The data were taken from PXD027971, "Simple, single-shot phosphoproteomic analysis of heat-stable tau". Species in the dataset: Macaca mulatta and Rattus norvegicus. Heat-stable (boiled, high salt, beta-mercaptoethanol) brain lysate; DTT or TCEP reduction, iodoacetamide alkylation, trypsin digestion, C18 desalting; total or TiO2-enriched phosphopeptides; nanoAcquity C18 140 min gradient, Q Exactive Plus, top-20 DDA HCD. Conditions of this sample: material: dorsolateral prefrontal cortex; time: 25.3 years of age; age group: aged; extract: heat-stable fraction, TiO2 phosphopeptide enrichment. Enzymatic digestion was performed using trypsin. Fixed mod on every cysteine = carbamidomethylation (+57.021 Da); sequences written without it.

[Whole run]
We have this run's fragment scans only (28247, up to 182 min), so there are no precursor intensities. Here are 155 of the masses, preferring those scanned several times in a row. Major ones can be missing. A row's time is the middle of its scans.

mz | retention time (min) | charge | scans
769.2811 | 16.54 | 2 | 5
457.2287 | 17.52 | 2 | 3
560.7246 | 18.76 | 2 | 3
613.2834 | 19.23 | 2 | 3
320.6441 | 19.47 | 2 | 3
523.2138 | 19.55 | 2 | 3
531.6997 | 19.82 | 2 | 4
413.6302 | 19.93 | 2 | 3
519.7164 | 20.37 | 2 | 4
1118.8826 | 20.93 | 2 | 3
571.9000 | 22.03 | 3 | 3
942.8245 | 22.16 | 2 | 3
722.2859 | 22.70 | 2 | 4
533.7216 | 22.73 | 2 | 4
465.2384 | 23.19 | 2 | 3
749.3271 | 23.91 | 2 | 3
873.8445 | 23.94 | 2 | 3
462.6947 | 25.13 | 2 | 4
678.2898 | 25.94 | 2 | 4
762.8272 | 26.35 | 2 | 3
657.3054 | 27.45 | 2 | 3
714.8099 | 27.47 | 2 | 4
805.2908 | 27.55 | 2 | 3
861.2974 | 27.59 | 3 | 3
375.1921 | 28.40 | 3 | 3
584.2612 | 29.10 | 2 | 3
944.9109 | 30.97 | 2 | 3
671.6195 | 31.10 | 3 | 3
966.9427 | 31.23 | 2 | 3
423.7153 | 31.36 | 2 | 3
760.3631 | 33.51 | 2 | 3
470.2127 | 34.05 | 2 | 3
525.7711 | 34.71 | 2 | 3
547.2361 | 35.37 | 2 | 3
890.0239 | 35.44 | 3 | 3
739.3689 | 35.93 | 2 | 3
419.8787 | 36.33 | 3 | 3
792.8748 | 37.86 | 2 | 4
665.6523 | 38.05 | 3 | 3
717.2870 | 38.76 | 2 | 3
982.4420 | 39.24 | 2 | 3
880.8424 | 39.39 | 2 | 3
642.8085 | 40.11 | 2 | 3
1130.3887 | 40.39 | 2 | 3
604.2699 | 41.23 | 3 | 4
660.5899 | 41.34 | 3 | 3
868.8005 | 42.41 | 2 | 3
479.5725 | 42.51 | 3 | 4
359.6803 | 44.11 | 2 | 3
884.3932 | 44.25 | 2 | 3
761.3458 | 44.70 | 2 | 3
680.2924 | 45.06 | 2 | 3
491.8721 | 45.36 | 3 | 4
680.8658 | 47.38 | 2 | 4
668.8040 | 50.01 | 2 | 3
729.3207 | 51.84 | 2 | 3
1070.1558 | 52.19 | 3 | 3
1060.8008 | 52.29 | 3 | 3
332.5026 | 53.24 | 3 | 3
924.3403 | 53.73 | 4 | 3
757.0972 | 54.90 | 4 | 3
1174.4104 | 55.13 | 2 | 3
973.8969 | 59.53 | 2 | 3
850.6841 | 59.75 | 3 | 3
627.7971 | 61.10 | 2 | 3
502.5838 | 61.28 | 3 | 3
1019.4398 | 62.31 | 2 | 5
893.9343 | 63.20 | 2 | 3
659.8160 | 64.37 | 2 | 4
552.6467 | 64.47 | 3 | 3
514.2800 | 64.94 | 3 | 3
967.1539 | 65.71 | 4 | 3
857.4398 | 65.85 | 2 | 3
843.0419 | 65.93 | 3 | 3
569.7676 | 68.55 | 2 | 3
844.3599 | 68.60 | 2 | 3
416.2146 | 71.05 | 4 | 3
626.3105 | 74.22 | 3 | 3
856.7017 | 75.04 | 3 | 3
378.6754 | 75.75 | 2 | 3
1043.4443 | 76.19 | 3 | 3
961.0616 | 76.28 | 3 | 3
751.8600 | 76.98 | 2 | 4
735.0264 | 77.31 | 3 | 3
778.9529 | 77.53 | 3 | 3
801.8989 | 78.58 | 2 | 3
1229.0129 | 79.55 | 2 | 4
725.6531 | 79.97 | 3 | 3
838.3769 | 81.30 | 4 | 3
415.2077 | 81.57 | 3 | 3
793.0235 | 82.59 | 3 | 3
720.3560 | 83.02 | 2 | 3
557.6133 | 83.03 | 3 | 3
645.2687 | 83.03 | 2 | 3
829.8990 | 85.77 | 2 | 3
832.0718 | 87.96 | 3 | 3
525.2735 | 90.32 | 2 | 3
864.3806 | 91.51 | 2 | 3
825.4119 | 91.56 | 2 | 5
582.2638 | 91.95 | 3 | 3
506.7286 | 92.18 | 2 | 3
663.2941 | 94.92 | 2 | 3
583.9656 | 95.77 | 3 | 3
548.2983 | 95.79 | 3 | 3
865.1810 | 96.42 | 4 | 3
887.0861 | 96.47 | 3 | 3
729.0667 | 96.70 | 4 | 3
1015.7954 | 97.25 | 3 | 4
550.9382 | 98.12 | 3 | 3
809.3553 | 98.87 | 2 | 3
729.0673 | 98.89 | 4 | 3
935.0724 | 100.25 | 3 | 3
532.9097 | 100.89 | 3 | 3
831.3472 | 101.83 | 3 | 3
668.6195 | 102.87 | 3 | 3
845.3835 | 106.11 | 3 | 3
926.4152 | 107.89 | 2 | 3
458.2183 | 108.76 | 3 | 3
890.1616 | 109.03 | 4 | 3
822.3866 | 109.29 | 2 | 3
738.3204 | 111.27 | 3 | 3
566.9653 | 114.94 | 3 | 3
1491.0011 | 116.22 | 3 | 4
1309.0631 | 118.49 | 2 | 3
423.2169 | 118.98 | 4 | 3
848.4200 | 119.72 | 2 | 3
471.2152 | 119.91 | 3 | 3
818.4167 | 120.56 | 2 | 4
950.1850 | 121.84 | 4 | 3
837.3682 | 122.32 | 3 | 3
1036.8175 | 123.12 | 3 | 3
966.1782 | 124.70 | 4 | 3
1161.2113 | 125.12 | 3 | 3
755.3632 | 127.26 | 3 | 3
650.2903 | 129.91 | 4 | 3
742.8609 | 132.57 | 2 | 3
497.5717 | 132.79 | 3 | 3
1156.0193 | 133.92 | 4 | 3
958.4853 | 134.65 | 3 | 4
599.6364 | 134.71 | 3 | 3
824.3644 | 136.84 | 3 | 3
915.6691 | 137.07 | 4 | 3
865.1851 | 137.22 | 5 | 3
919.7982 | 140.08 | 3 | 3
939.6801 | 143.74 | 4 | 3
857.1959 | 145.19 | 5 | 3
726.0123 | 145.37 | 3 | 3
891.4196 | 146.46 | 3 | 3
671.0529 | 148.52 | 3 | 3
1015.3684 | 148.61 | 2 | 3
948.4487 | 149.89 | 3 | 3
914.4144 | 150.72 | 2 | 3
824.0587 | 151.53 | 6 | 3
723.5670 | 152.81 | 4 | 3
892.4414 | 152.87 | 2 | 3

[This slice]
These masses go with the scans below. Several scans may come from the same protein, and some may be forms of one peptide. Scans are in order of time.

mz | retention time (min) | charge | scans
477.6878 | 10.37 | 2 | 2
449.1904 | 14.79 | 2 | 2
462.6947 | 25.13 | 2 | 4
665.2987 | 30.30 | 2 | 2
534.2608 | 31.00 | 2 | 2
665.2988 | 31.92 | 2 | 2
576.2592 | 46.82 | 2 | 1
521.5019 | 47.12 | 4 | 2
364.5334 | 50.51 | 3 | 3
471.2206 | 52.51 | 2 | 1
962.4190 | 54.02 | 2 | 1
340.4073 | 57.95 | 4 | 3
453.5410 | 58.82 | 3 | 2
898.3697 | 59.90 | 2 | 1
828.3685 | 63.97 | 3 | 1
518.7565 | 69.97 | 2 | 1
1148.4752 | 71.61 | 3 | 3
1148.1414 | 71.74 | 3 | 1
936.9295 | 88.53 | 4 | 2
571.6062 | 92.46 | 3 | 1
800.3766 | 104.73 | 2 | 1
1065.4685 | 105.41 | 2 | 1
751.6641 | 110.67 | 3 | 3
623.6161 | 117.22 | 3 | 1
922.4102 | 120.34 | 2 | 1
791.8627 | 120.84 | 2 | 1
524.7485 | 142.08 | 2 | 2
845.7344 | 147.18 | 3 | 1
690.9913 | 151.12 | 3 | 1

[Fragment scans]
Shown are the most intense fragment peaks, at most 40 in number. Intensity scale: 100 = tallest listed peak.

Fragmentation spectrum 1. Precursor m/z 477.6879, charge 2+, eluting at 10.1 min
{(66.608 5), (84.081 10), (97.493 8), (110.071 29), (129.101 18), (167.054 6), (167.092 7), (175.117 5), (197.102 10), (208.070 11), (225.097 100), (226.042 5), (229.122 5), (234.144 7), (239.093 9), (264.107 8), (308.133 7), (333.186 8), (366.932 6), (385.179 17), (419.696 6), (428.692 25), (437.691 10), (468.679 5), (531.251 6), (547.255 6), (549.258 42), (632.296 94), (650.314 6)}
Top hit: SHTS[+79.9663]EGTR [50%]; alternatively SHT[+79.9663]SEGTR [45%]
Peak identities (best match): y1 (175.117); y3 (333.186); b2 (225.097); y5-H3PO4 (531.251); y6-H3PO4 (632.296); y7-H3PO4^2 (385.179); b3-H2O (308.133); a2 (197.102); parent-H3PO4^2 (428.692); parent-H2O^2 (468.679); Imm-H (110.071)

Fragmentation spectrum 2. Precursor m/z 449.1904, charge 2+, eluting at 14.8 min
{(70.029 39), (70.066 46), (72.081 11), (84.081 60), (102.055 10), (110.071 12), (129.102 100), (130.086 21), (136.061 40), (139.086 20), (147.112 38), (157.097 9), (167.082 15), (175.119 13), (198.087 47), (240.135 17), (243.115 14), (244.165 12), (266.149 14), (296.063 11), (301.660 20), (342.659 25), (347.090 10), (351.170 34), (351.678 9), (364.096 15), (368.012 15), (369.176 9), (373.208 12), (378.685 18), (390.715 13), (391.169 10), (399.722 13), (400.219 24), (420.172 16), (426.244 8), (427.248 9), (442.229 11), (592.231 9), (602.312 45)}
Top hit: S[+79.9663]GAPAAESK [90%]
Peak identities: y1 (147.112); y6 (602.312); y6^2 (301.660); b3 (296.063); y1-H2O (129.102); y1-NH3 (130.086); b3-H3PO4 (198.087); int(APA) (240.135); int(PAAE) (369.176); Imm-P (70.066); Imm-K-NH3 (84.081); Imm-E (102.055)

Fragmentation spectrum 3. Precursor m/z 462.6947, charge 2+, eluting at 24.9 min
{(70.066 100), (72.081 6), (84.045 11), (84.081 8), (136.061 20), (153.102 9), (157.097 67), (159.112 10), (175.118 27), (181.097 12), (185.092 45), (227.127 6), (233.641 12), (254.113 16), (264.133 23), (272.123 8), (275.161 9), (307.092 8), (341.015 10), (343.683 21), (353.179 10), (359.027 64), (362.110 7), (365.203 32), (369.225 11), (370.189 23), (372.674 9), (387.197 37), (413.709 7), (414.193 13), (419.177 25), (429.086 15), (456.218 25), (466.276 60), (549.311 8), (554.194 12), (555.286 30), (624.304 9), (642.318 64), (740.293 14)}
Top hit: SPSVS[+79.9663]PDR [99%]
Peak identities: y1 (175.118); y3 (387.197); y4 (554.194); y6 (740.293); y7^2 (419.177); b2 (185.092); b3 (272.123); y4-H3PO4 (456.218); y5-H3PO4 (555.286); y6-H3PO4 (642.318); y7-H3PO4^2 (370.189); b3-H2O (254.113); b4-H2O (353.179); a2 (157.097); parent-H3PO4^2 (413.709); Imm-P (70.066); Imm-V (72.081)

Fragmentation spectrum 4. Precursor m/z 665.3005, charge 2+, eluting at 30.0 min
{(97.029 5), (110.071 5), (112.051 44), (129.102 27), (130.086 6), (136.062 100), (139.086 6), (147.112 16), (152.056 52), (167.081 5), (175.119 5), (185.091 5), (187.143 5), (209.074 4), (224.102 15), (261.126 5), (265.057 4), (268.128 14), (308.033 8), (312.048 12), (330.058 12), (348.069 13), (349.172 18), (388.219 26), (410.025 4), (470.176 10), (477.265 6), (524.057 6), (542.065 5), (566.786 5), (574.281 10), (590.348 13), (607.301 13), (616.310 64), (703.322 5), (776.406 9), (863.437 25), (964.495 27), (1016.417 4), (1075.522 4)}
Top hit: S[+79.9663]PTTSADLKSDK [95%]
Peak identities: y1 (147.112); y3 (349.172); y4 (477.265); y5 (590.348); y7 (776.406); y8 (863.437); y9 (964.495); b2 (265.057); y1-H2O (129.102); y1-NH3 (130.086); b2-H3PO4 (167.081); b3-H3PO4 (268.128); parent-H3PO4^2 (616.310)

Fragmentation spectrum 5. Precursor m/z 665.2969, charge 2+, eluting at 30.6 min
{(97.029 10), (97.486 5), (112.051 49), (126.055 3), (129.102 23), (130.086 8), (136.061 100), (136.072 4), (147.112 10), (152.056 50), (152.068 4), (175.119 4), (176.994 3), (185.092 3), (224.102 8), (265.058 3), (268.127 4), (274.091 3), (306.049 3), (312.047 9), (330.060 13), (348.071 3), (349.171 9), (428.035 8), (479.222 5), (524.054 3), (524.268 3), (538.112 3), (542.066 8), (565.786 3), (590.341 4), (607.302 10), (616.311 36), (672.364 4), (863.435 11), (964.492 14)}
Top hit: S[+79.9663]PTTSADLKSDK [45%]; alternatively SPT[+79.9663]TSADLKSDK [40%]
Peak identities (best match): y1 (147.112); y3 (349.171); y9 (964.492); b2 (265.058); y1-H2O (129.102); y1-NH3 (130.086); y10-H2O^2 (524.268); b3-H3PO4 (268.127); parent-H3PO4^2 (616.311)

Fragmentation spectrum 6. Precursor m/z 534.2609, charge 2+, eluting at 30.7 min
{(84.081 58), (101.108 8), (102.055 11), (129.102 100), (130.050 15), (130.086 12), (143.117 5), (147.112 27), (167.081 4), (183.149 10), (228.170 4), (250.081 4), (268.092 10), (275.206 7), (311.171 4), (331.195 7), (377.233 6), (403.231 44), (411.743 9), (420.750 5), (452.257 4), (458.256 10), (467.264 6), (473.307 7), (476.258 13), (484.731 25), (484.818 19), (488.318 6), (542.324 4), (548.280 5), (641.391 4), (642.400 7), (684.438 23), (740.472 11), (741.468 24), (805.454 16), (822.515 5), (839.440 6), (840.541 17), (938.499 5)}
Top hit: [+42.0106]-SSS[+79.9663]PVNVKK [98%]
Peak identities: y1 (147.112); y2 (275.206); y4 (488.318); y6 (684.438); b1 (130.050); y1-H2O (129.102); y1-NH3 (130.086); y7-H3PO4^2 (377.233); y8-H3PO4^2 (420.750); a1 (102.055); Imm-K-NH3 (84.081); Imm-K (101.108)

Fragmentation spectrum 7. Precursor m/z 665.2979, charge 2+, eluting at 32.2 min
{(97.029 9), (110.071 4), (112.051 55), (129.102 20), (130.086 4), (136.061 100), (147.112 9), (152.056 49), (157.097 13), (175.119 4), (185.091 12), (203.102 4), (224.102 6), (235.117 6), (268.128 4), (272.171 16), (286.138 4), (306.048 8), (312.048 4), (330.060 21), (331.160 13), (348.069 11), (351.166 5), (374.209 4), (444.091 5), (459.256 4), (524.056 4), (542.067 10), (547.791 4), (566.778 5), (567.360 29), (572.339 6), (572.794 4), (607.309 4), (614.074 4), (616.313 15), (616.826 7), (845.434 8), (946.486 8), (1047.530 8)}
Top hit: SPTTSADLKS[+79.9663]DK [98%]
Peak identities: y1 (147.112); b2 (185.091); b3 (286.138); y1-H2O (129.102); y1-NH3 (130.086); y3-H3PO4 (331.160); y4-H3PO4 (459.256); y5-H3PO4 (572.339); y8-H3PO4 (845.434); y9-H3PO4 (946.486); y10-H3PO4 (1047.530); y11-H3PO4^2 (572.794); b3-H2O (268.128); a2 (157.097); parent-H3PO4^2 (616.313)

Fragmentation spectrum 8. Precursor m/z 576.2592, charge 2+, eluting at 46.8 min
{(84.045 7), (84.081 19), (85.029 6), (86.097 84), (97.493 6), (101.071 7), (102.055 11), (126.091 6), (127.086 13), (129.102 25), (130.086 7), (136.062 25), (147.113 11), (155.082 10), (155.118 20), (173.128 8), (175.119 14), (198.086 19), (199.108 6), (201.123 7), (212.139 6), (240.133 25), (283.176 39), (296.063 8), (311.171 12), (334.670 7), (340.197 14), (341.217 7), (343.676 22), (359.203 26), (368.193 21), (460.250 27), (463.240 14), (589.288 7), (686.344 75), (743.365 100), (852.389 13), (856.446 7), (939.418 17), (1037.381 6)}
Top hit: AGS[+79.9663]LGPETPSR [99%]
Peak identities: y1 (175.119); y3 (359.203); y4 (460.250); y5 (589.288); y6 (686.344); y6^2 (343.676); y7 (743.365); y8 (856.446); b3 (296.063); y6-H2O^2 (334.670); y9-H3PO4^2 (463.240); b3-H3PO4 (198.086); b4-H3PO4 (311.171); b5-H3PO4 (368.193); a2 (101.071); int(GP-CO) (127.086); int(GP) (155.082); int(TP) (199.108); Imm-E-H2O (84.045); Imm-L/I (86.097); Imm-E (102.055)

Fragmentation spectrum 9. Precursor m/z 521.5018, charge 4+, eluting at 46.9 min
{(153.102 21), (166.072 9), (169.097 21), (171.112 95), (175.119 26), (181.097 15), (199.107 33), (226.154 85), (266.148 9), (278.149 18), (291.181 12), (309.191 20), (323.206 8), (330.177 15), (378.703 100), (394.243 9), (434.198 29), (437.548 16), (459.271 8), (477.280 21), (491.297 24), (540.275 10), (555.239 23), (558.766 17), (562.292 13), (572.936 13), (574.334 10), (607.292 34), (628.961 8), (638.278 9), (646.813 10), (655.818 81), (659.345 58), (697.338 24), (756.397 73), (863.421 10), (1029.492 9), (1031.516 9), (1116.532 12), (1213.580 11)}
Top hit: TPPAPKT[+79.9663]PPSSGEPPKSGDR [85%]; alternatively T[+79.9663]PPAPKTPPSSGEPPKSGDR [10%]
Peak identities (best match): y1 (175.119); y4 (434.198); y5 (562.292); y6 (659.345); y6^2 (330.177); y7 (756.397); y7^2 (378.703); y10 (1029.492); y11 (1116.532); y11^2 (558.766); y12 (1213.580); y12^2 (607.292); y13^2 (655.818); y13^3 (437.548); y16^3 (572.936); y18^3 (628.961); b2 (199.107); y13-H2O^2 (646.813); y14-H3PO4^2 (697.338); b2-H2O (181.097); b3-H2O (278.149); b6-H2O (574.334); a2 (171.112); int(PA) (169.097); int(PK) (226.154); int(PPA) (266.148); int(PPK) (323.206); int(PAPK) (394.243); int(PPAPK) (491.297); int(PPSSGE) (555.239)

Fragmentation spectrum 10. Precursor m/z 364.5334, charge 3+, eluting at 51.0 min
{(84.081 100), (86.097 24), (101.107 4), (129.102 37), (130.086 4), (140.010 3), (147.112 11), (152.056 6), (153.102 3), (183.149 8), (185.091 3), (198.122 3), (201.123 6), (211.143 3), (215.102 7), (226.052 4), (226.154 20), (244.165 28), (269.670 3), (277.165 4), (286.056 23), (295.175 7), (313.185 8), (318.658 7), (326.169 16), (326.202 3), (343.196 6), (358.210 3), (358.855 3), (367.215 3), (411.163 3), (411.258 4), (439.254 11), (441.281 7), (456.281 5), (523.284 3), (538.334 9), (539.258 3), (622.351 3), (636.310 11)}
Top hit: KVDLPKS[+79.9663]PK [99%]
Peak identities: y1 (147.112); y2 (244.165); y3 (411.163); y4 (539.258); y5 (636.310); y5^2 (318.658); b3 (343.196); b4 (456.281); y1-H2O (129.102); y1-NH3 (130.086); y2-H2O (226.154); y3-H3PO4 (313.185); y4-H3PO4 (441.281); y5-H3PO4 (538.334); y5-H3PO4^2 (269.670); b2-NH3 (211.143); b3-NH3 (326.169); b4-NH3 (439.254); a1 (101.107); parent-NH3^3 (358.855); Imm-K-NH3 (84.081); Imm-L/I (86.097)

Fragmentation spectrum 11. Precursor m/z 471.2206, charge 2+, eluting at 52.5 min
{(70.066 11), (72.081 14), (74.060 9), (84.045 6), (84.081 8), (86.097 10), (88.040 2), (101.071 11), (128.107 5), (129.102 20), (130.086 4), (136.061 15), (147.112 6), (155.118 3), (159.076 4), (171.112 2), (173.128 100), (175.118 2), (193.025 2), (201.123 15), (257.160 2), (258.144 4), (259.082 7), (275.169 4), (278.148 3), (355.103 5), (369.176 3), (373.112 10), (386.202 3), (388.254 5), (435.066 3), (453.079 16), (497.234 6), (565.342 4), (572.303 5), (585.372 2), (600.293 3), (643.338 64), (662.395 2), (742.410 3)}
Top hit: TVAS[+79.9663]DLQK [99%]
Peak identities: y1 (147.112); y2 (275.169); y3 (388.254); b2 (201.123); y1-H2O (129.102); y1-NH3 (130.086); y2-H2O (257.160); y2-NH3 (258.144); y5-H3PO4 (572.303); y6-H3PO4 (643.338); y7-H3PO4 (742.410); a1 (74.060); a2 (173.128); int(VA) (171.112); Imm-V (72.081); Imm-Q-NH3 (84.045); Imm-K-NH3 (84.081); Imm-L/I (86.097); Imm-D (88.040); Imm-Q (101.071)

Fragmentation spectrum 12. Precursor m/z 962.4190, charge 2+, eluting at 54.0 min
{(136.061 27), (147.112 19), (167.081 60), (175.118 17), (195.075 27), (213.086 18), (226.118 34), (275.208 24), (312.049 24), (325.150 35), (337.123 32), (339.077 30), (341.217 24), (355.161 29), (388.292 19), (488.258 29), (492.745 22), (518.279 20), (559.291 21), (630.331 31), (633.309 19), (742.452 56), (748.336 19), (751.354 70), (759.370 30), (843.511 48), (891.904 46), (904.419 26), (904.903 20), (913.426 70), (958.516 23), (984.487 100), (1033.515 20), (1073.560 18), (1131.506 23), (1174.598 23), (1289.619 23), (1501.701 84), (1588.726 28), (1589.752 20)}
Top hit: ASPS[+79.9663]PDDTDDTPQELKK [70%]; alternatively AS[+79.9663]PSPDDTDDTPQELKK [30%]
Peak identities (best match): y1 (147.112); y2 (275.208); y3 (388.292); y6 (742.452); y8 (958.516); y9 (1073.560); y10 (1174.598); y11 (1289.619); y13 (1501.701); y13^2 (751.354); b4-H3PO4 (325.150); parent-H3PO4^2 (913.426); int(PQE) (355.161)

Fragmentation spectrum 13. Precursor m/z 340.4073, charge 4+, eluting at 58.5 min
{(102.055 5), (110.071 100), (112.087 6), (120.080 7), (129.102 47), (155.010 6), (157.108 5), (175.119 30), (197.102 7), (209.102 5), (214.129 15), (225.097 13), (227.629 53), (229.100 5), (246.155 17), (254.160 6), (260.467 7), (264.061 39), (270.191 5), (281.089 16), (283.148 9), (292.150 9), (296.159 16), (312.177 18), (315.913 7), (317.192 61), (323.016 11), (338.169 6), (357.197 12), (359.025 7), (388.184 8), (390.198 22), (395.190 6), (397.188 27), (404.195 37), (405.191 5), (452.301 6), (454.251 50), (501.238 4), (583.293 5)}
Top hit: RGS[+79.9663]GKDSHHAAR [95%]
Peak identities: y1 (175.119); y2 (246.155); y3 (317.192); y4 (454.251); y4^2 (227.629); y5^2 (296.159); y7^2 (397.188); b2 (214.129); y1-H2O (157.108); y7-H2O^2 (388.184); b2-NH3 (197.102); b3-H3PO4 (283.148); b6-H3PO4 (583.293); b6-H3PO4^2 (292.150); b8-H3PO4^2 (404.195); parent-H3PO4^4 (315.913); int(HA) (209.102); int(SH) (225.097); Imm-H (110.071); Imm-R-NH3 (112.087)

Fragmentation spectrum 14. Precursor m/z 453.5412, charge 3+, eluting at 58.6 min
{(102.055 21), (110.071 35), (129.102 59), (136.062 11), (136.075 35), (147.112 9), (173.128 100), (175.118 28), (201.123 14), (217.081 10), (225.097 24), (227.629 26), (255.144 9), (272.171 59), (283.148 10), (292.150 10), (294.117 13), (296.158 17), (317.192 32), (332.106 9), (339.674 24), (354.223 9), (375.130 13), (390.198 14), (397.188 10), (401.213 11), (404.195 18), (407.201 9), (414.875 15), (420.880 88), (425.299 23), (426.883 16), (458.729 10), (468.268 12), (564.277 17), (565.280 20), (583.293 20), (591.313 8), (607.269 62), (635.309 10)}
Same neutral mass as scan 13, in a different charge state and at about the same time. Shared peaks include that scan's y1, y3, y4^2, y5^2 and y7^2.
Top hit: RGS[+79.9663]GKDSHHAAR [99%]
Peak identities: y1 (175.118); y3 (317.192); y4^2 (227.629); y5 (591.313); y5^2 (296.158); y6^2 (339.674); y7^2 (397.188); b3-H3PO4 (283.148); b5-H3PO4 (468.268); b6-H3PO4 (583.293); b6-H3PO4^2 (292.150); b8-H3PO4^2 (404.195); parent-H3PO4^3 (420.880); Imm-H (110.071)

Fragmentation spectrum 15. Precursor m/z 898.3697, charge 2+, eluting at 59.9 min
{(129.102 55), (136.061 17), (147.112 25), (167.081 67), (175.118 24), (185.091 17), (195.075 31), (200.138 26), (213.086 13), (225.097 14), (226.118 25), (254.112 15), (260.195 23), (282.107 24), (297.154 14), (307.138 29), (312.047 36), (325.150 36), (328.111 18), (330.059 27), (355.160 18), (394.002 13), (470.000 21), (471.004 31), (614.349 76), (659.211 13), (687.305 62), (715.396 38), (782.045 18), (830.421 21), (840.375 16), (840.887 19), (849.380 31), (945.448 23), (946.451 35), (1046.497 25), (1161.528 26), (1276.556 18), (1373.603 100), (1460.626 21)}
Top hit: AS[+79.9663]PSPDDTDDTPQELK [85%]; alternatively ASPS[+79.9663]PDDTDDTPQELK [15%]
Peak identities (best match): y1 (147.112); y2 (260.195); y5 (614.349); y6 (715.396); y7 (830.421); y8 (945.448); y9 (1046.497); y10 (1161.528); y11 (1276.556); y12 (1373.603); y12^2 (687.305); y13 (1460.626); y1-H2O (129.102); b4-H3PO4 (325.150); parent-H3PO4^2 (849.380); int(PS-H2O) (167.081); int(PS) (185.091); int(PD) (213.086); int(PQ) (226.118); int(PDD) (328.111); int(PQE) (355.160); int(PDDTDD) (659.211)

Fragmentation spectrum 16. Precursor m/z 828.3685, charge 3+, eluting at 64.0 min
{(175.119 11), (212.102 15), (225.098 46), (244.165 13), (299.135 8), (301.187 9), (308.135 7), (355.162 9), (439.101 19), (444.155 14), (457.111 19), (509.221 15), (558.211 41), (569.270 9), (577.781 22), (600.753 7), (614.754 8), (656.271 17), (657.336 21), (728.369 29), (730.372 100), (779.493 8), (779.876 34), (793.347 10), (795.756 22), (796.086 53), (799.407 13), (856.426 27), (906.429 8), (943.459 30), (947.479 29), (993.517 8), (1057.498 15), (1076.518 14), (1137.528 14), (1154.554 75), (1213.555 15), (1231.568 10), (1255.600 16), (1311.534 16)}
Top hit: SHTS[+79.9663]EGAHLDITPNSGAAGNNAGPK [50%]; alternatively SHT[+79.9663]SEGAHLDITPNSGAAGNNAGPK [40%]; alternatively S[+79.9663]HTSEGAHLDITPNSGAAGNNAGPK [5%]
Peak identities (best match): y2 (244.165); y3 (301.187); y7 (657.336); y8 (728.369); y9 (799.407); y10 (856.426); y11 (943.459); y12 (1057.498); y13 (1154.554); y13^2 (577.781); y14 (1255.600); b2 (225.098); b8^2 (444.155); b10^2 (558.211); b11^2 (614.754); y13-NH3 (1137.528); y13-NH3^2 (569.270); b3-H2O (308.135); b10-H3PO4^2 (509.221); b12-H3PO4 (1231.568); b12-H2O (1311.534); b12-H2O^2 (656.271); int(PN) (212.102); int(PNS) (299.135)

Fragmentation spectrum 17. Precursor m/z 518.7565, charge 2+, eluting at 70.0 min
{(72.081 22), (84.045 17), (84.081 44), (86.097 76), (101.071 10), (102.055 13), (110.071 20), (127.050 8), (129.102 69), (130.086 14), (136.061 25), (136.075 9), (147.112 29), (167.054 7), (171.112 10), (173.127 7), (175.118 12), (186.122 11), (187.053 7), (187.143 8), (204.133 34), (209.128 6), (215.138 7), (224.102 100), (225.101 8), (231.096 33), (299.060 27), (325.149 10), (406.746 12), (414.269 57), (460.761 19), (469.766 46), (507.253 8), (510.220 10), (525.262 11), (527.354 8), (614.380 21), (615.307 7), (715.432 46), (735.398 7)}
Top hit: S[+79.9663]GPTSLPLGK [99%]
Peak identities: y1 (147.112); y2 (204.133); y4 (414.269); y5 (527.354); y6 (614.380); y7 (715.432); y8^2 (406.746); y1-H2O (129.102); y1-NH3 (130.086); y2-H2O (186.122); b2-H3PO4 (127.050); b3-H3PO4 (224.102); b4-H3PO4 (325.149); b6-H3PO4 (525.262); b8-H3PO4 (735.398); parent-H3PO4^2 (469.766); int(LG) (171.112); Imm-K-NH3 (84.081); Imm-L/I (86.097)

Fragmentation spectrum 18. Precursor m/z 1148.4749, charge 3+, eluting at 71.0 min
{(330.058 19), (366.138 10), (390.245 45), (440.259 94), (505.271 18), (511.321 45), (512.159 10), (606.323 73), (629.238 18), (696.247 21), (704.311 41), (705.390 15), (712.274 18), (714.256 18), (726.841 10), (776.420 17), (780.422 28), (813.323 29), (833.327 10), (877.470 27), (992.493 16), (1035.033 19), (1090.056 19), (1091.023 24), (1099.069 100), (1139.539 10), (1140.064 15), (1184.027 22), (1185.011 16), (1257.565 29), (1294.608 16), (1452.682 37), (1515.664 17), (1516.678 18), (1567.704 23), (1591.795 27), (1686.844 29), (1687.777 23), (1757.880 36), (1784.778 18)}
Top hit: T[+79.9663]TSEDSEVFGEADANQNN[+0.9840]GTSSQDTAVTDSKR selected as M+1 [85%]
Peak identities: y3 (390.245); y4 (505.271); y5 (606.323); y6 (705.390); y7 (776.420); y8 (877.470); y9 (992.493); y12 (1294.608); y14 (1452.682); y14^2 (726.841); y15 (1567.704); y23^2 (1184.027); y24^2 (1257.565)

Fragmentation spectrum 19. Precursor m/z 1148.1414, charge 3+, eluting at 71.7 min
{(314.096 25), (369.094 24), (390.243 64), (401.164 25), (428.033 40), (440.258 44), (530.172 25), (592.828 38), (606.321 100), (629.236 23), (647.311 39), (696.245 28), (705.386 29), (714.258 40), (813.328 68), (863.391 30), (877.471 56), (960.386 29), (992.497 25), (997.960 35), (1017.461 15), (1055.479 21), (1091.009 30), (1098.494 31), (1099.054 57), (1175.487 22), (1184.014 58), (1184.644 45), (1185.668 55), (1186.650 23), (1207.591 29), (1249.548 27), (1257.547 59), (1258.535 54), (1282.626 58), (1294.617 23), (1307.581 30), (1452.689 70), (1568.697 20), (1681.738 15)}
Top hit: T[+79.9663]TSEDSEVFGEADANQNN[+0.9840]GTSSQDTAVTDSKR [75%]; alternatively T[+79.9663]TSEDSEVFGEADANQN[+0.9840]NGTSSQDTAVTDSKR [5%]; alternatively T[+79.9663]TSEDSEVFGEADAN[+0.9840]QNNGTSSQDTAVTDSKR [5%]
Peak identities (best match): y3 (390.243); y5 (606.321); y6 (705.386); y8 (877.471); y9 (992.497); y11 (1207.591); y12 (1294.617); y14 (1452.689); y23^2 (1184.014); y24^2 (1257.547); b4-H3PO4 (401.164)

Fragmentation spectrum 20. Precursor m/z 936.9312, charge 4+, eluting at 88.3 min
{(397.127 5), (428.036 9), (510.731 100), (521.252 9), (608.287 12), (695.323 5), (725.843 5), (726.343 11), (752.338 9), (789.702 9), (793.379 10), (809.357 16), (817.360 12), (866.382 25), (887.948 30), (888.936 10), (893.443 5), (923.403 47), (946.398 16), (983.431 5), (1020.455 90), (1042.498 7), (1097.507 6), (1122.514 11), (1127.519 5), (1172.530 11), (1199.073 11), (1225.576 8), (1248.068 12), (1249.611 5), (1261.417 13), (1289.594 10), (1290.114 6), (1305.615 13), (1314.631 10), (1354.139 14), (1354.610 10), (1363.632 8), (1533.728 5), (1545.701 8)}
Top hit: ETPQGELRPEVAEDEVPRS[+79.9663]PVAEEPGGGGSSSSEAK [60%]; alternatively ET[+79.9663]PQGELRPEVAEDEVPRSPVAEEPGGGGSSSSEAK [30%]
Peak identities (best match): y5 (521.252); y6 (608.287); y7 (695.323); y8 (752.338); y9 (809.357); y10 (866.382); y11 (923.403); y12 (1020.455); y12^2 (510.731); y17 (1545.701); y20^2 (983.431); b8-H2O (893.443); b14-H2O (1533.728); b22-NH3^2 (1225.576); b23-H3PO4^2 (1249.611); b23-H2O^2 (1289.594); b24-NH3^2 (1354.610)

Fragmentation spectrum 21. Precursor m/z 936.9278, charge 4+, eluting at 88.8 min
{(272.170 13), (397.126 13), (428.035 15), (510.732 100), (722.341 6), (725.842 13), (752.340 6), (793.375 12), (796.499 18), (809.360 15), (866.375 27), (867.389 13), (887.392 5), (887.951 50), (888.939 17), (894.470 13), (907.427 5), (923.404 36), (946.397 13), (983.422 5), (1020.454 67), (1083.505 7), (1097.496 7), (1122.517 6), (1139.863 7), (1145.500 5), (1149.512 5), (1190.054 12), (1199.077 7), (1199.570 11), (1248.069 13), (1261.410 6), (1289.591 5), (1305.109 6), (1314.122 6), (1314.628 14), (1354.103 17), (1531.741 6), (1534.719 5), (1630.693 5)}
Top hit: ETPQGELRPEVAEDEVPRS[+79.9663]PVAEEPGGGGSSSSEAK [75%]; alternatively ET[+79.9663]PQGELRPEVAEDEVPRSPVAEEPGGGGSSSSEAK [15%]
Peak identities (best match): y8 (752.340); y9 (809.360); y10 (866.375); y11 (923.404); y12 (1020.454); y12^2 (510.732); y13 (1149.512); y20^2 (983.422); y22^2 (1097.496); y33^3 (1139.863); b14-NH3 (1534.719); b21-NH3^2 (1190.054); b23-H2O^2 (1289.591); b24-H3PO4^2 (1314.122); b24-H2O^2 (1354.103); b24-H3PO4^2 isotope (1314.628)

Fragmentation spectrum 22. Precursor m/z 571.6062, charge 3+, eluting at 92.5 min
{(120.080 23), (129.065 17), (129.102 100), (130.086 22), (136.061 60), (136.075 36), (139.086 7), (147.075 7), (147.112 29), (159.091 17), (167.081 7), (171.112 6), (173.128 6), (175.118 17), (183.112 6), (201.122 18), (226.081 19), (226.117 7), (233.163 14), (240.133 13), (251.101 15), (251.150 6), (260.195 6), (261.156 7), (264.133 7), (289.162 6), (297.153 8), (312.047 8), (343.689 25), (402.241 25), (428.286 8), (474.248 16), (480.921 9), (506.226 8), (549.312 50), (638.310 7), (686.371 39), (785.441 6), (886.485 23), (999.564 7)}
Top hit: S[+79.9663]SSEDKITVHFINR [35%]; alternatively SS[+79.9663]SEDKITVHFINR [30%]; alternatively SSS[+79.9663]EDKITVHFINR [30%]
Peak identities (best match): y1 (175.118); y2 (289.162); y3 (402.241); y4 (549.312); y5 (686.371); y5^2 (343.689); y6 (785.441); y7 (886.485); y8 (999.564); Imm-F (120.080)

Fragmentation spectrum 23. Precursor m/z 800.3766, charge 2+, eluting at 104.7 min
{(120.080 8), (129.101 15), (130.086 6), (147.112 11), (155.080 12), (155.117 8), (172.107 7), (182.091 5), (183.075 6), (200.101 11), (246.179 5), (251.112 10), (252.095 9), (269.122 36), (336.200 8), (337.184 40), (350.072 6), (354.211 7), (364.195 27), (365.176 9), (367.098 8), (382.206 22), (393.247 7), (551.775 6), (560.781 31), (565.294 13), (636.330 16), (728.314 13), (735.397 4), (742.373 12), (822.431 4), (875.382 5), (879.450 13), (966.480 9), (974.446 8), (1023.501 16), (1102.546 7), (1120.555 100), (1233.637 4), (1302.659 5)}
Top hit: QAS[+79.9663]LPGSGSVAGDFVK [99%]
Peak identities: y1 (147.112); y2 (246.179); y3 (393.247); y5 (565.294); y6 (636.330); y7 (735.397); y8 (822.431); y9 (879.450); y10 (966.480); y11 (1023.501); y12 (1120.555); y12^2 (560.781); y13 (1233.637); b2 (200.101); b3 (367.098); y1-H2O (129.101); y1-NH3 (130.086); y12-H2O (1102.546); y12-H2O^2 (551.775); y14-H3PO4 (1302.659); b2-H2O (182.091); b2-NH3 (183.075); b3-H3PO4 (269.122); b3-NH3 (350.072); b4-H3PO4 (382.206); a2 (172.107); int(PG) (155.080); Imm-F (120.080)

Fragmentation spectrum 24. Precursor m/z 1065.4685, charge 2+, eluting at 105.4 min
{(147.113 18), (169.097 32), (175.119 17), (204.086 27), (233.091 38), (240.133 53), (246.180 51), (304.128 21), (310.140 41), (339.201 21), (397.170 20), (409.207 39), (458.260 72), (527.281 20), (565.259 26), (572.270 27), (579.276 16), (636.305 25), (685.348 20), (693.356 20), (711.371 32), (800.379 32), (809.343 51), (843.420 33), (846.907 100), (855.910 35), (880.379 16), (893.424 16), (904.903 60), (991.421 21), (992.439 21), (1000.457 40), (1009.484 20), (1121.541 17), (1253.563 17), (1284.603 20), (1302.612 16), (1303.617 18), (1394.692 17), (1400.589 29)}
Top hit: YSAPPDVYLDEAPSS[+79.9663]PDVK [85%]
Peak identities: y1 (147.113); y2 (246.180); y4 (458.260); y7 (809.343); y8 (880.379); y12 (1400.589); y16^2 (904.903); y5-H3PO4 (527.281); y7-H3PO4 (711.371); y12-H3PO4 (1302.612); y16-H3PO4^2 (855.910); b2-H2O (233.091); b3-H2O (304.128); int(PPD) (310.140); int(PPDV) (409.207); int(PPDVY) (572.270); y12-H3PO4 isotope (1303.617)

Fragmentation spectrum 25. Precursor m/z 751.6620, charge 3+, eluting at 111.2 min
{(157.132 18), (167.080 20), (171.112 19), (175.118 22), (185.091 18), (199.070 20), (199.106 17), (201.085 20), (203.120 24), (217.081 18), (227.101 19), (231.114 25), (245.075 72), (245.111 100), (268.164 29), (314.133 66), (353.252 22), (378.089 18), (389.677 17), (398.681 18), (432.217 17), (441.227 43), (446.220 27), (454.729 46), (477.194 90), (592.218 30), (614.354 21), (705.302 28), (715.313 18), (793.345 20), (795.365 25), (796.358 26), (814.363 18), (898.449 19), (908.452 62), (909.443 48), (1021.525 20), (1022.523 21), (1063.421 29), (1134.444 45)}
Top hit: HKQNSEALIANDELDYS[+79.9663]PE [99%]
Peak identities: y2 (245.111); b7 (795.365); b8 (908.452); b8^2 (454.729); b9 (1021.525); y2-H2O (227.101); y3-H3PO4 (314.133); y4-H3PO4 (477.194); y5-H3PO4 (592.218); y6-H3PO4 (705.302); y9-H3PO4 (1063.421); y10-H3PO4 (1134.444); b7-NH3^2 (389.677); b8-NH3^2 (446.220); int(SE-H2O) (199.070); int(EA) (201.085); int(SE) (217.081); int(DE) (245.075); b9 isotope (1022.523)

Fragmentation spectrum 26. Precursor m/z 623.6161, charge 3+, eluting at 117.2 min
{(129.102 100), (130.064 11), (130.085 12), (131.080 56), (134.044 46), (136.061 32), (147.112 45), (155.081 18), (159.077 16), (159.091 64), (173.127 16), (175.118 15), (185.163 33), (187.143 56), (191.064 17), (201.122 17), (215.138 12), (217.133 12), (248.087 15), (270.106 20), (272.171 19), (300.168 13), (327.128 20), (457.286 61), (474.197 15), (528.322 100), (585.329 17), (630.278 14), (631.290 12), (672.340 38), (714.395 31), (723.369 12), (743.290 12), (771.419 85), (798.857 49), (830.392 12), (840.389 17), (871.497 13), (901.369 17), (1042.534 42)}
Top hit: SAT[+79.9663]GEGPFGDVGWAGPRK [75%]; alternatively S[+79.9663]ATGEGPFGDVGWAGPRK [20%]
Peak identities (best match): y1 (147.112); y4 (457.286); y5 (528.322); y6 (714.395); y7 (771.419); y10 (1042.534); y13^2 (672.340); b2 (159.077); y1-H2O (129.102); y1-NH3 (130.085); b10-H3PO4 (901.369); a2 (131.080); int(GP) (155.081); Imm-W (159.091)

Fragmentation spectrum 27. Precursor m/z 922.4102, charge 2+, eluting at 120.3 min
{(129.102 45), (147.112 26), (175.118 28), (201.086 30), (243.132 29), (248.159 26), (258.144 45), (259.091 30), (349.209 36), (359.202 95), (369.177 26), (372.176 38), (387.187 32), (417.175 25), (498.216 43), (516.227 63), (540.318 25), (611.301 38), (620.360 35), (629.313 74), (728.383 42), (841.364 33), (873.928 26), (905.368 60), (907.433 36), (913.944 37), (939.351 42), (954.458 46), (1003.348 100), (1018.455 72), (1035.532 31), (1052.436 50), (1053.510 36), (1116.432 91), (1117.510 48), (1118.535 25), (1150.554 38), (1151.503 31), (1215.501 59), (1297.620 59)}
Top hit: SGLEELVLSEM[+15.9949]NS[+79.9663]PSR [95%]
Peak identities: y1 (175.118); y3 (359.202); y8 (1003.348); y9 (1116.432); y10 (1215.501); b3 (258.144); b4 (387.187); b5 (516.227); b6 (629.313); b7 (728.383); y8-H3PO4 (905.368); y8-CH4SO (939.351); y9-H3PO4 (1018.455); y9-CH4SO (1052.436); y10-CH4SO (1151.503); b4-H2O (369.177); b5-H2O (498.216); b6-H2O (611.301); int(LE) (243.132); int(EE) (259.091); int(LEE) (372.176)
Looks chimeric with: EAFSLFDKDGDGTITTK, 2+, precursor 922.95. Ions: y1 (147.112); b2 (201.086); y2 (248.159); y3 (349.209); y6 (620.360); y9 (907.433); y10 (1035.532); y11 (1150.554); y12 (1297.620)

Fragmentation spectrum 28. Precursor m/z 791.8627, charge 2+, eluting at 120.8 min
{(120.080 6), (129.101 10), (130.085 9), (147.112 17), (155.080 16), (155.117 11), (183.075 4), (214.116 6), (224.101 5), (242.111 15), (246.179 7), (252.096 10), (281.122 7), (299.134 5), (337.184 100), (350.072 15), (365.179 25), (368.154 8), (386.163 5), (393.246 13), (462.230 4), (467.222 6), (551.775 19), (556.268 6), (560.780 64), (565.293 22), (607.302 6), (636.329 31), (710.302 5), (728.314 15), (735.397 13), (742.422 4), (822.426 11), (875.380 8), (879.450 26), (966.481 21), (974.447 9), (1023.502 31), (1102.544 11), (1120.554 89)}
Against scan 23, this peptide measures about 17.03 Da lighter. Recurring here: that scan's y6, y7, y8, y9, y10, y11, y12 and y12^2. Moved by the same mass: scan 23's b2 to 183.075, b3 to 350.072.
Top hit: [-17.0265]-QAS[+79.9663]LPGSGSVAGDFVK [99%]
Peak identities: y1 (147.112); y2 (246.179); y3 (393.246); y5 (565.293); y6 (636.329); y7 (735.397); y8 (822.426); y9 (879.450); y10 (966.481); y11 (1023.502); y12 (1120.554); y12^2 (560.780); b2 (183.075); b3 (350.072); y1-H2O (129.101); y1-NH3 (130.085); y12-H2O (1102.544); y12-H2O^2 (551.775); b3-H3PO4 (252.096); b4-H3PO4 (365.179); b5-H3PO4 (462.230); a2 (155.080); int(PGS-H2O) (224.101); int(PGS) (242.111); int(PGSG) (299.134); int(PGSGS) (386.163); Imm-F (120.080)

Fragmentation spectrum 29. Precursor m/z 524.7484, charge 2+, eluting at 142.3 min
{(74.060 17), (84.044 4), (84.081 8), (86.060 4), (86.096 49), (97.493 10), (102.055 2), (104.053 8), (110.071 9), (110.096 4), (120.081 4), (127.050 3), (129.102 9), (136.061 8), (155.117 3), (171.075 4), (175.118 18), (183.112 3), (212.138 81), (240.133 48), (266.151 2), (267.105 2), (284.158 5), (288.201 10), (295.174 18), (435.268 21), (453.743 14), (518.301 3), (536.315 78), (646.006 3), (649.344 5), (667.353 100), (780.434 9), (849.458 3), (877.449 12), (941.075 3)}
Top hit: TS[+79.9663]LMTFLR [90%]; alternatively T[+79.9663]SLMTFLR [10%]
Peak identities (best match): y1 (175.118); y2 (288.201); y3 (435.268); y4 (536.315); y5 (667.353); y6 (780.434); y4-H2O (518.301); y5-H2O (649.344); y7-H3PO4 (849.458); b2-H3PO4 (171.075); b3-H3PO4 (284.158); a1 (74.060); Imm-L/I (86.096); Imm-M (104.053); Imm-F (120.081)

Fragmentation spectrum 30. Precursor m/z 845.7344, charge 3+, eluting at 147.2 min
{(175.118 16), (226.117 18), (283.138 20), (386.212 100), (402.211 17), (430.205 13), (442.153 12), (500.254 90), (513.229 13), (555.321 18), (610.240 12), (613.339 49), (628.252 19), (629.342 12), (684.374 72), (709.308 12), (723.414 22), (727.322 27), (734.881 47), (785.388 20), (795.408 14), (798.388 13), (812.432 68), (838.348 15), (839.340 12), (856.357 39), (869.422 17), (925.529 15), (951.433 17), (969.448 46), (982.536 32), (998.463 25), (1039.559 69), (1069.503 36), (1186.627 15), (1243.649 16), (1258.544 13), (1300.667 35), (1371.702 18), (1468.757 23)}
Top hit: S[+79.9663]VSQEDVELPAGGFGGLQALNPNR [55%]; alternatively SVS[+79.9663]QEDVELPAGGFGGLQALNPNR [45%]
Peak identities (best match): y1 (175.118); y3 (386.212); y4 (500.254); y5 (613.339); y6 (684.374); y7 (812.432); y9 (982.536); y10 (1039.559); y11 (1186.627); y12 (1243.649); y13 (1300.667); y14 (1371.702); y15 (1468.757); y15^2 (734.881); y7-NH3 (795.408); b5-H3PO4 (513.229); b6-H3PO4 (628.252); b7-H3PO4 (727.322); b8-H3PO4 (856.357); b9-H3PO4 (969.448); int(PAG) (226.117); int(PAGG) (283.138); int(PAGGF) (430.205)

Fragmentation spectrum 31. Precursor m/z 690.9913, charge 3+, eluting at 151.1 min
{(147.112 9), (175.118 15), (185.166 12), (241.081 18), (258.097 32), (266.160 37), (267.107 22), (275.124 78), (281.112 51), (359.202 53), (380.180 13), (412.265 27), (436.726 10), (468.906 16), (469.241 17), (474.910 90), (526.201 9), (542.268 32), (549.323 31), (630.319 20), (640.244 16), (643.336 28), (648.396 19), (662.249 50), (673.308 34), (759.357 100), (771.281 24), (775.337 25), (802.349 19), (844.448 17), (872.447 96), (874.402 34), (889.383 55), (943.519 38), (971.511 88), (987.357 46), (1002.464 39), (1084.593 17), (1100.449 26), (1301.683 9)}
Top hit: SRSGLEELVLSEMNS[+79.9663]PSR [98%]
Peak identities: y1 (175.118); y3 (359.202); y4 (526.201); y5 (640.244); y6 (771.281); y8 (987.357); y9 (1100.449); b6 (630.319); b7 (759.357); b7^2 (380.180); b8 (872.447); b8^2 (436.726); b9 (971.511); b10 (1084.593); y5-H3PO4 (542.268); y6-H3PO4 (673.308); y7-H3PO4 (802.349); y8-H3PO4 (889.383); y9-H3PO4 (1002.464); a8 (844.448); a9 (943.519)

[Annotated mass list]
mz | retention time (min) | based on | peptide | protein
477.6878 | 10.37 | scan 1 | SHTS[+79.9663]EGTR (site uncertain) | Uncharacterized protein (G7N056)
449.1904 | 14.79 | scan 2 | S[+79.9663]GAPAAESK | PHPT1
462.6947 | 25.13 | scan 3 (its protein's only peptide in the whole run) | SPSVS[+79.9663]PDR | Bsn (rests on one peptide)
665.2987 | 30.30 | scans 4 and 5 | S[+79.9663]PTTSADLKSDK | Brain enriched myelin associated protein 1 (G7N4H9)
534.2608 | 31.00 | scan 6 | [+42.0106]-SSS[+79.9663]PVNVKK | HNRNPU
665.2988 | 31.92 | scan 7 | SPTTSADLKS[+79.9663]DK | Brain enriched myelin associated protein 1 (G7N4H9)
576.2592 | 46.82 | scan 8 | AGS[+79.9663]LGPETPSR | WNK2
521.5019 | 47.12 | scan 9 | TPPAPKT[+79.9663]PPSSGEPPKSGDR (site uncertain) | MAPT (or a close relative)
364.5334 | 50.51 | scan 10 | KVDLPKS[+79.9663]PK | THEMIS
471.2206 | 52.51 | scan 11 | TVAS[+79.9663]DLQK | SH3 domain-binding protein 5 (A0A8J8Y1G1)
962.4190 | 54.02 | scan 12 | ASPS[+79.9663]PDDTDDTPQELKK (site uncertain) | IPCEF1
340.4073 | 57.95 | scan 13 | RGS[+79.9663]GKDSHHAAR | Myelin basic protein (A0A8J8YSG1)
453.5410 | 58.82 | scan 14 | RGS[+79.9663]GKDSHHAAR | Myelin basic protein (A0A8J8YSG1)
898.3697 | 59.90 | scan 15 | AS[+79.9663]PSPDDTDDTPQELK (site uncertain) | IPCEF1
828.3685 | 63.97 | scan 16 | SHTS[+79.9663]EGAHLDITPNSGAAGNNAGPK (site uncertain) | Uncharacterized protein (G7N056)
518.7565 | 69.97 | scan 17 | S[+79.9663]GPTSLPLGK | Brain enriched myelin associated protein 1 (G7N4H9)
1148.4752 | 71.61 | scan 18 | T[+79.9663]TSEDSEVFGEADANQNN[+0.9840]GTSSQDTAVTDSKR selected as M+1 | Myelin basic protein (A0A8J8YSG1)
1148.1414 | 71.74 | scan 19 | T[+79.9663]TSEDSEVFGEADANQNN[+0.9840]GTSSQDTAVTDSKR (uncertain) | Myelin basic protein (A0A8J8YSG1)
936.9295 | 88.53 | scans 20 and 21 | ETPQGELRPEVAEDEVPRS[+79.9663]PVAEEPGGGGSSSSEAK (site uncertain) | SH3 domain-binding protein 5 (A0A8J8Y1G1)
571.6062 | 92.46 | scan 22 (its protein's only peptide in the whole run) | S[+79.9663]SSEDKITVHFINR (site uncertain) | FDX1 (rests on one peptide)
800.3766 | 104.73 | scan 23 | QAS[+79.9663]LPGSGSVAGDFVK | WNK2
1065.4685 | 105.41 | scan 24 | YSAPPDVYLDEAPSS[+79.9663]PDVK | WNK2
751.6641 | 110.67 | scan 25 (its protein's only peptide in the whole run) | HKQNSEALIANDELDYS[+79.9663]PE | SLC7A14 (rests on one peptide)
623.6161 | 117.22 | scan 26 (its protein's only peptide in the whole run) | SAT[+79.9663]GEGPFGDVGWAGPRK (site uncertain) | KCNQ2 (rests on one peptide)
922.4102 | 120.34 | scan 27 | SGLEELVLSEM[+15.9949]NS[+79.9663]PSR | GRIP1-associated protein 1 (A0A8J8YEX6)
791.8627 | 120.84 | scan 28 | [-17.0265]-QAS[+79.9663]LPGSGSVAGDFVK | WNK2
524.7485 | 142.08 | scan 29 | TS[+79.9663]LMTFLR (site uncertain) | Brain enriched myelin associated protein 1 (G7N4H9)
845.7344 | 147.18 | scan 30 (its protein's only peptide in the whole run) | S[+79.9663]VSQEDVELPAGGFGGLQALNPNR (site uncertain) | FAM163B (rests on one peptide)
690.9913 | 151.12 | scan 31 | SRSGLEELVLSEMNS[+79.9663]PSR | GRIP1-associated protein 1 (A0A8J8YEX6)

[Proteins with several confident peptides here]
- Scans 1 and 16: 2 peptides of Uncharacterized protein (EGK_19291, G7N056). These scans cover residues 364-371 and 374-398 of its 404 residues.
- Scans 4, 5, 7, 17 and 29: 3 peptides of Brain enriched myelin associated protein 1 (EGK_02280, G7N4H9). These scans cover residues 359-370, 411-420 and 472-479 of its 614 residues.
- Scans 8, 23, 24 and 28: 3 peptides of non-specific serine/threonine protein kinase (WNK2, F6RC61). These scans cover residues 1782-1800, 1838-1853 and 1865-1875 of its 2275 residues.
- Scans 11, 20 and 21: 2 peptides of SH3 domain-binding protein 5 (EGK_02005, A0A8J8Y1G1). These scans cover residues 12-47 and 340-347 of its 393 residues.
- Scans 12 and 15: 2 peptides of Interaction protein for cytohesin exchange factors 1 (IPCEF1, F6YTQ8). These scans cover residues 411-427 of its 438 residues.
- Scans 13, 14, 18 and 19: 2 peptides of Myelin basic protein (EGK_09789, A0A8J8YSG1). These scans cover residues 38-69 and 188-199 of its 304 residues.
- Scans 27 and 31: 2 peptides of GRIP1-associated protein 1 (EGK_20479, A0A8J8YEX6). These scans cover residues 641-658 of its 841 residues.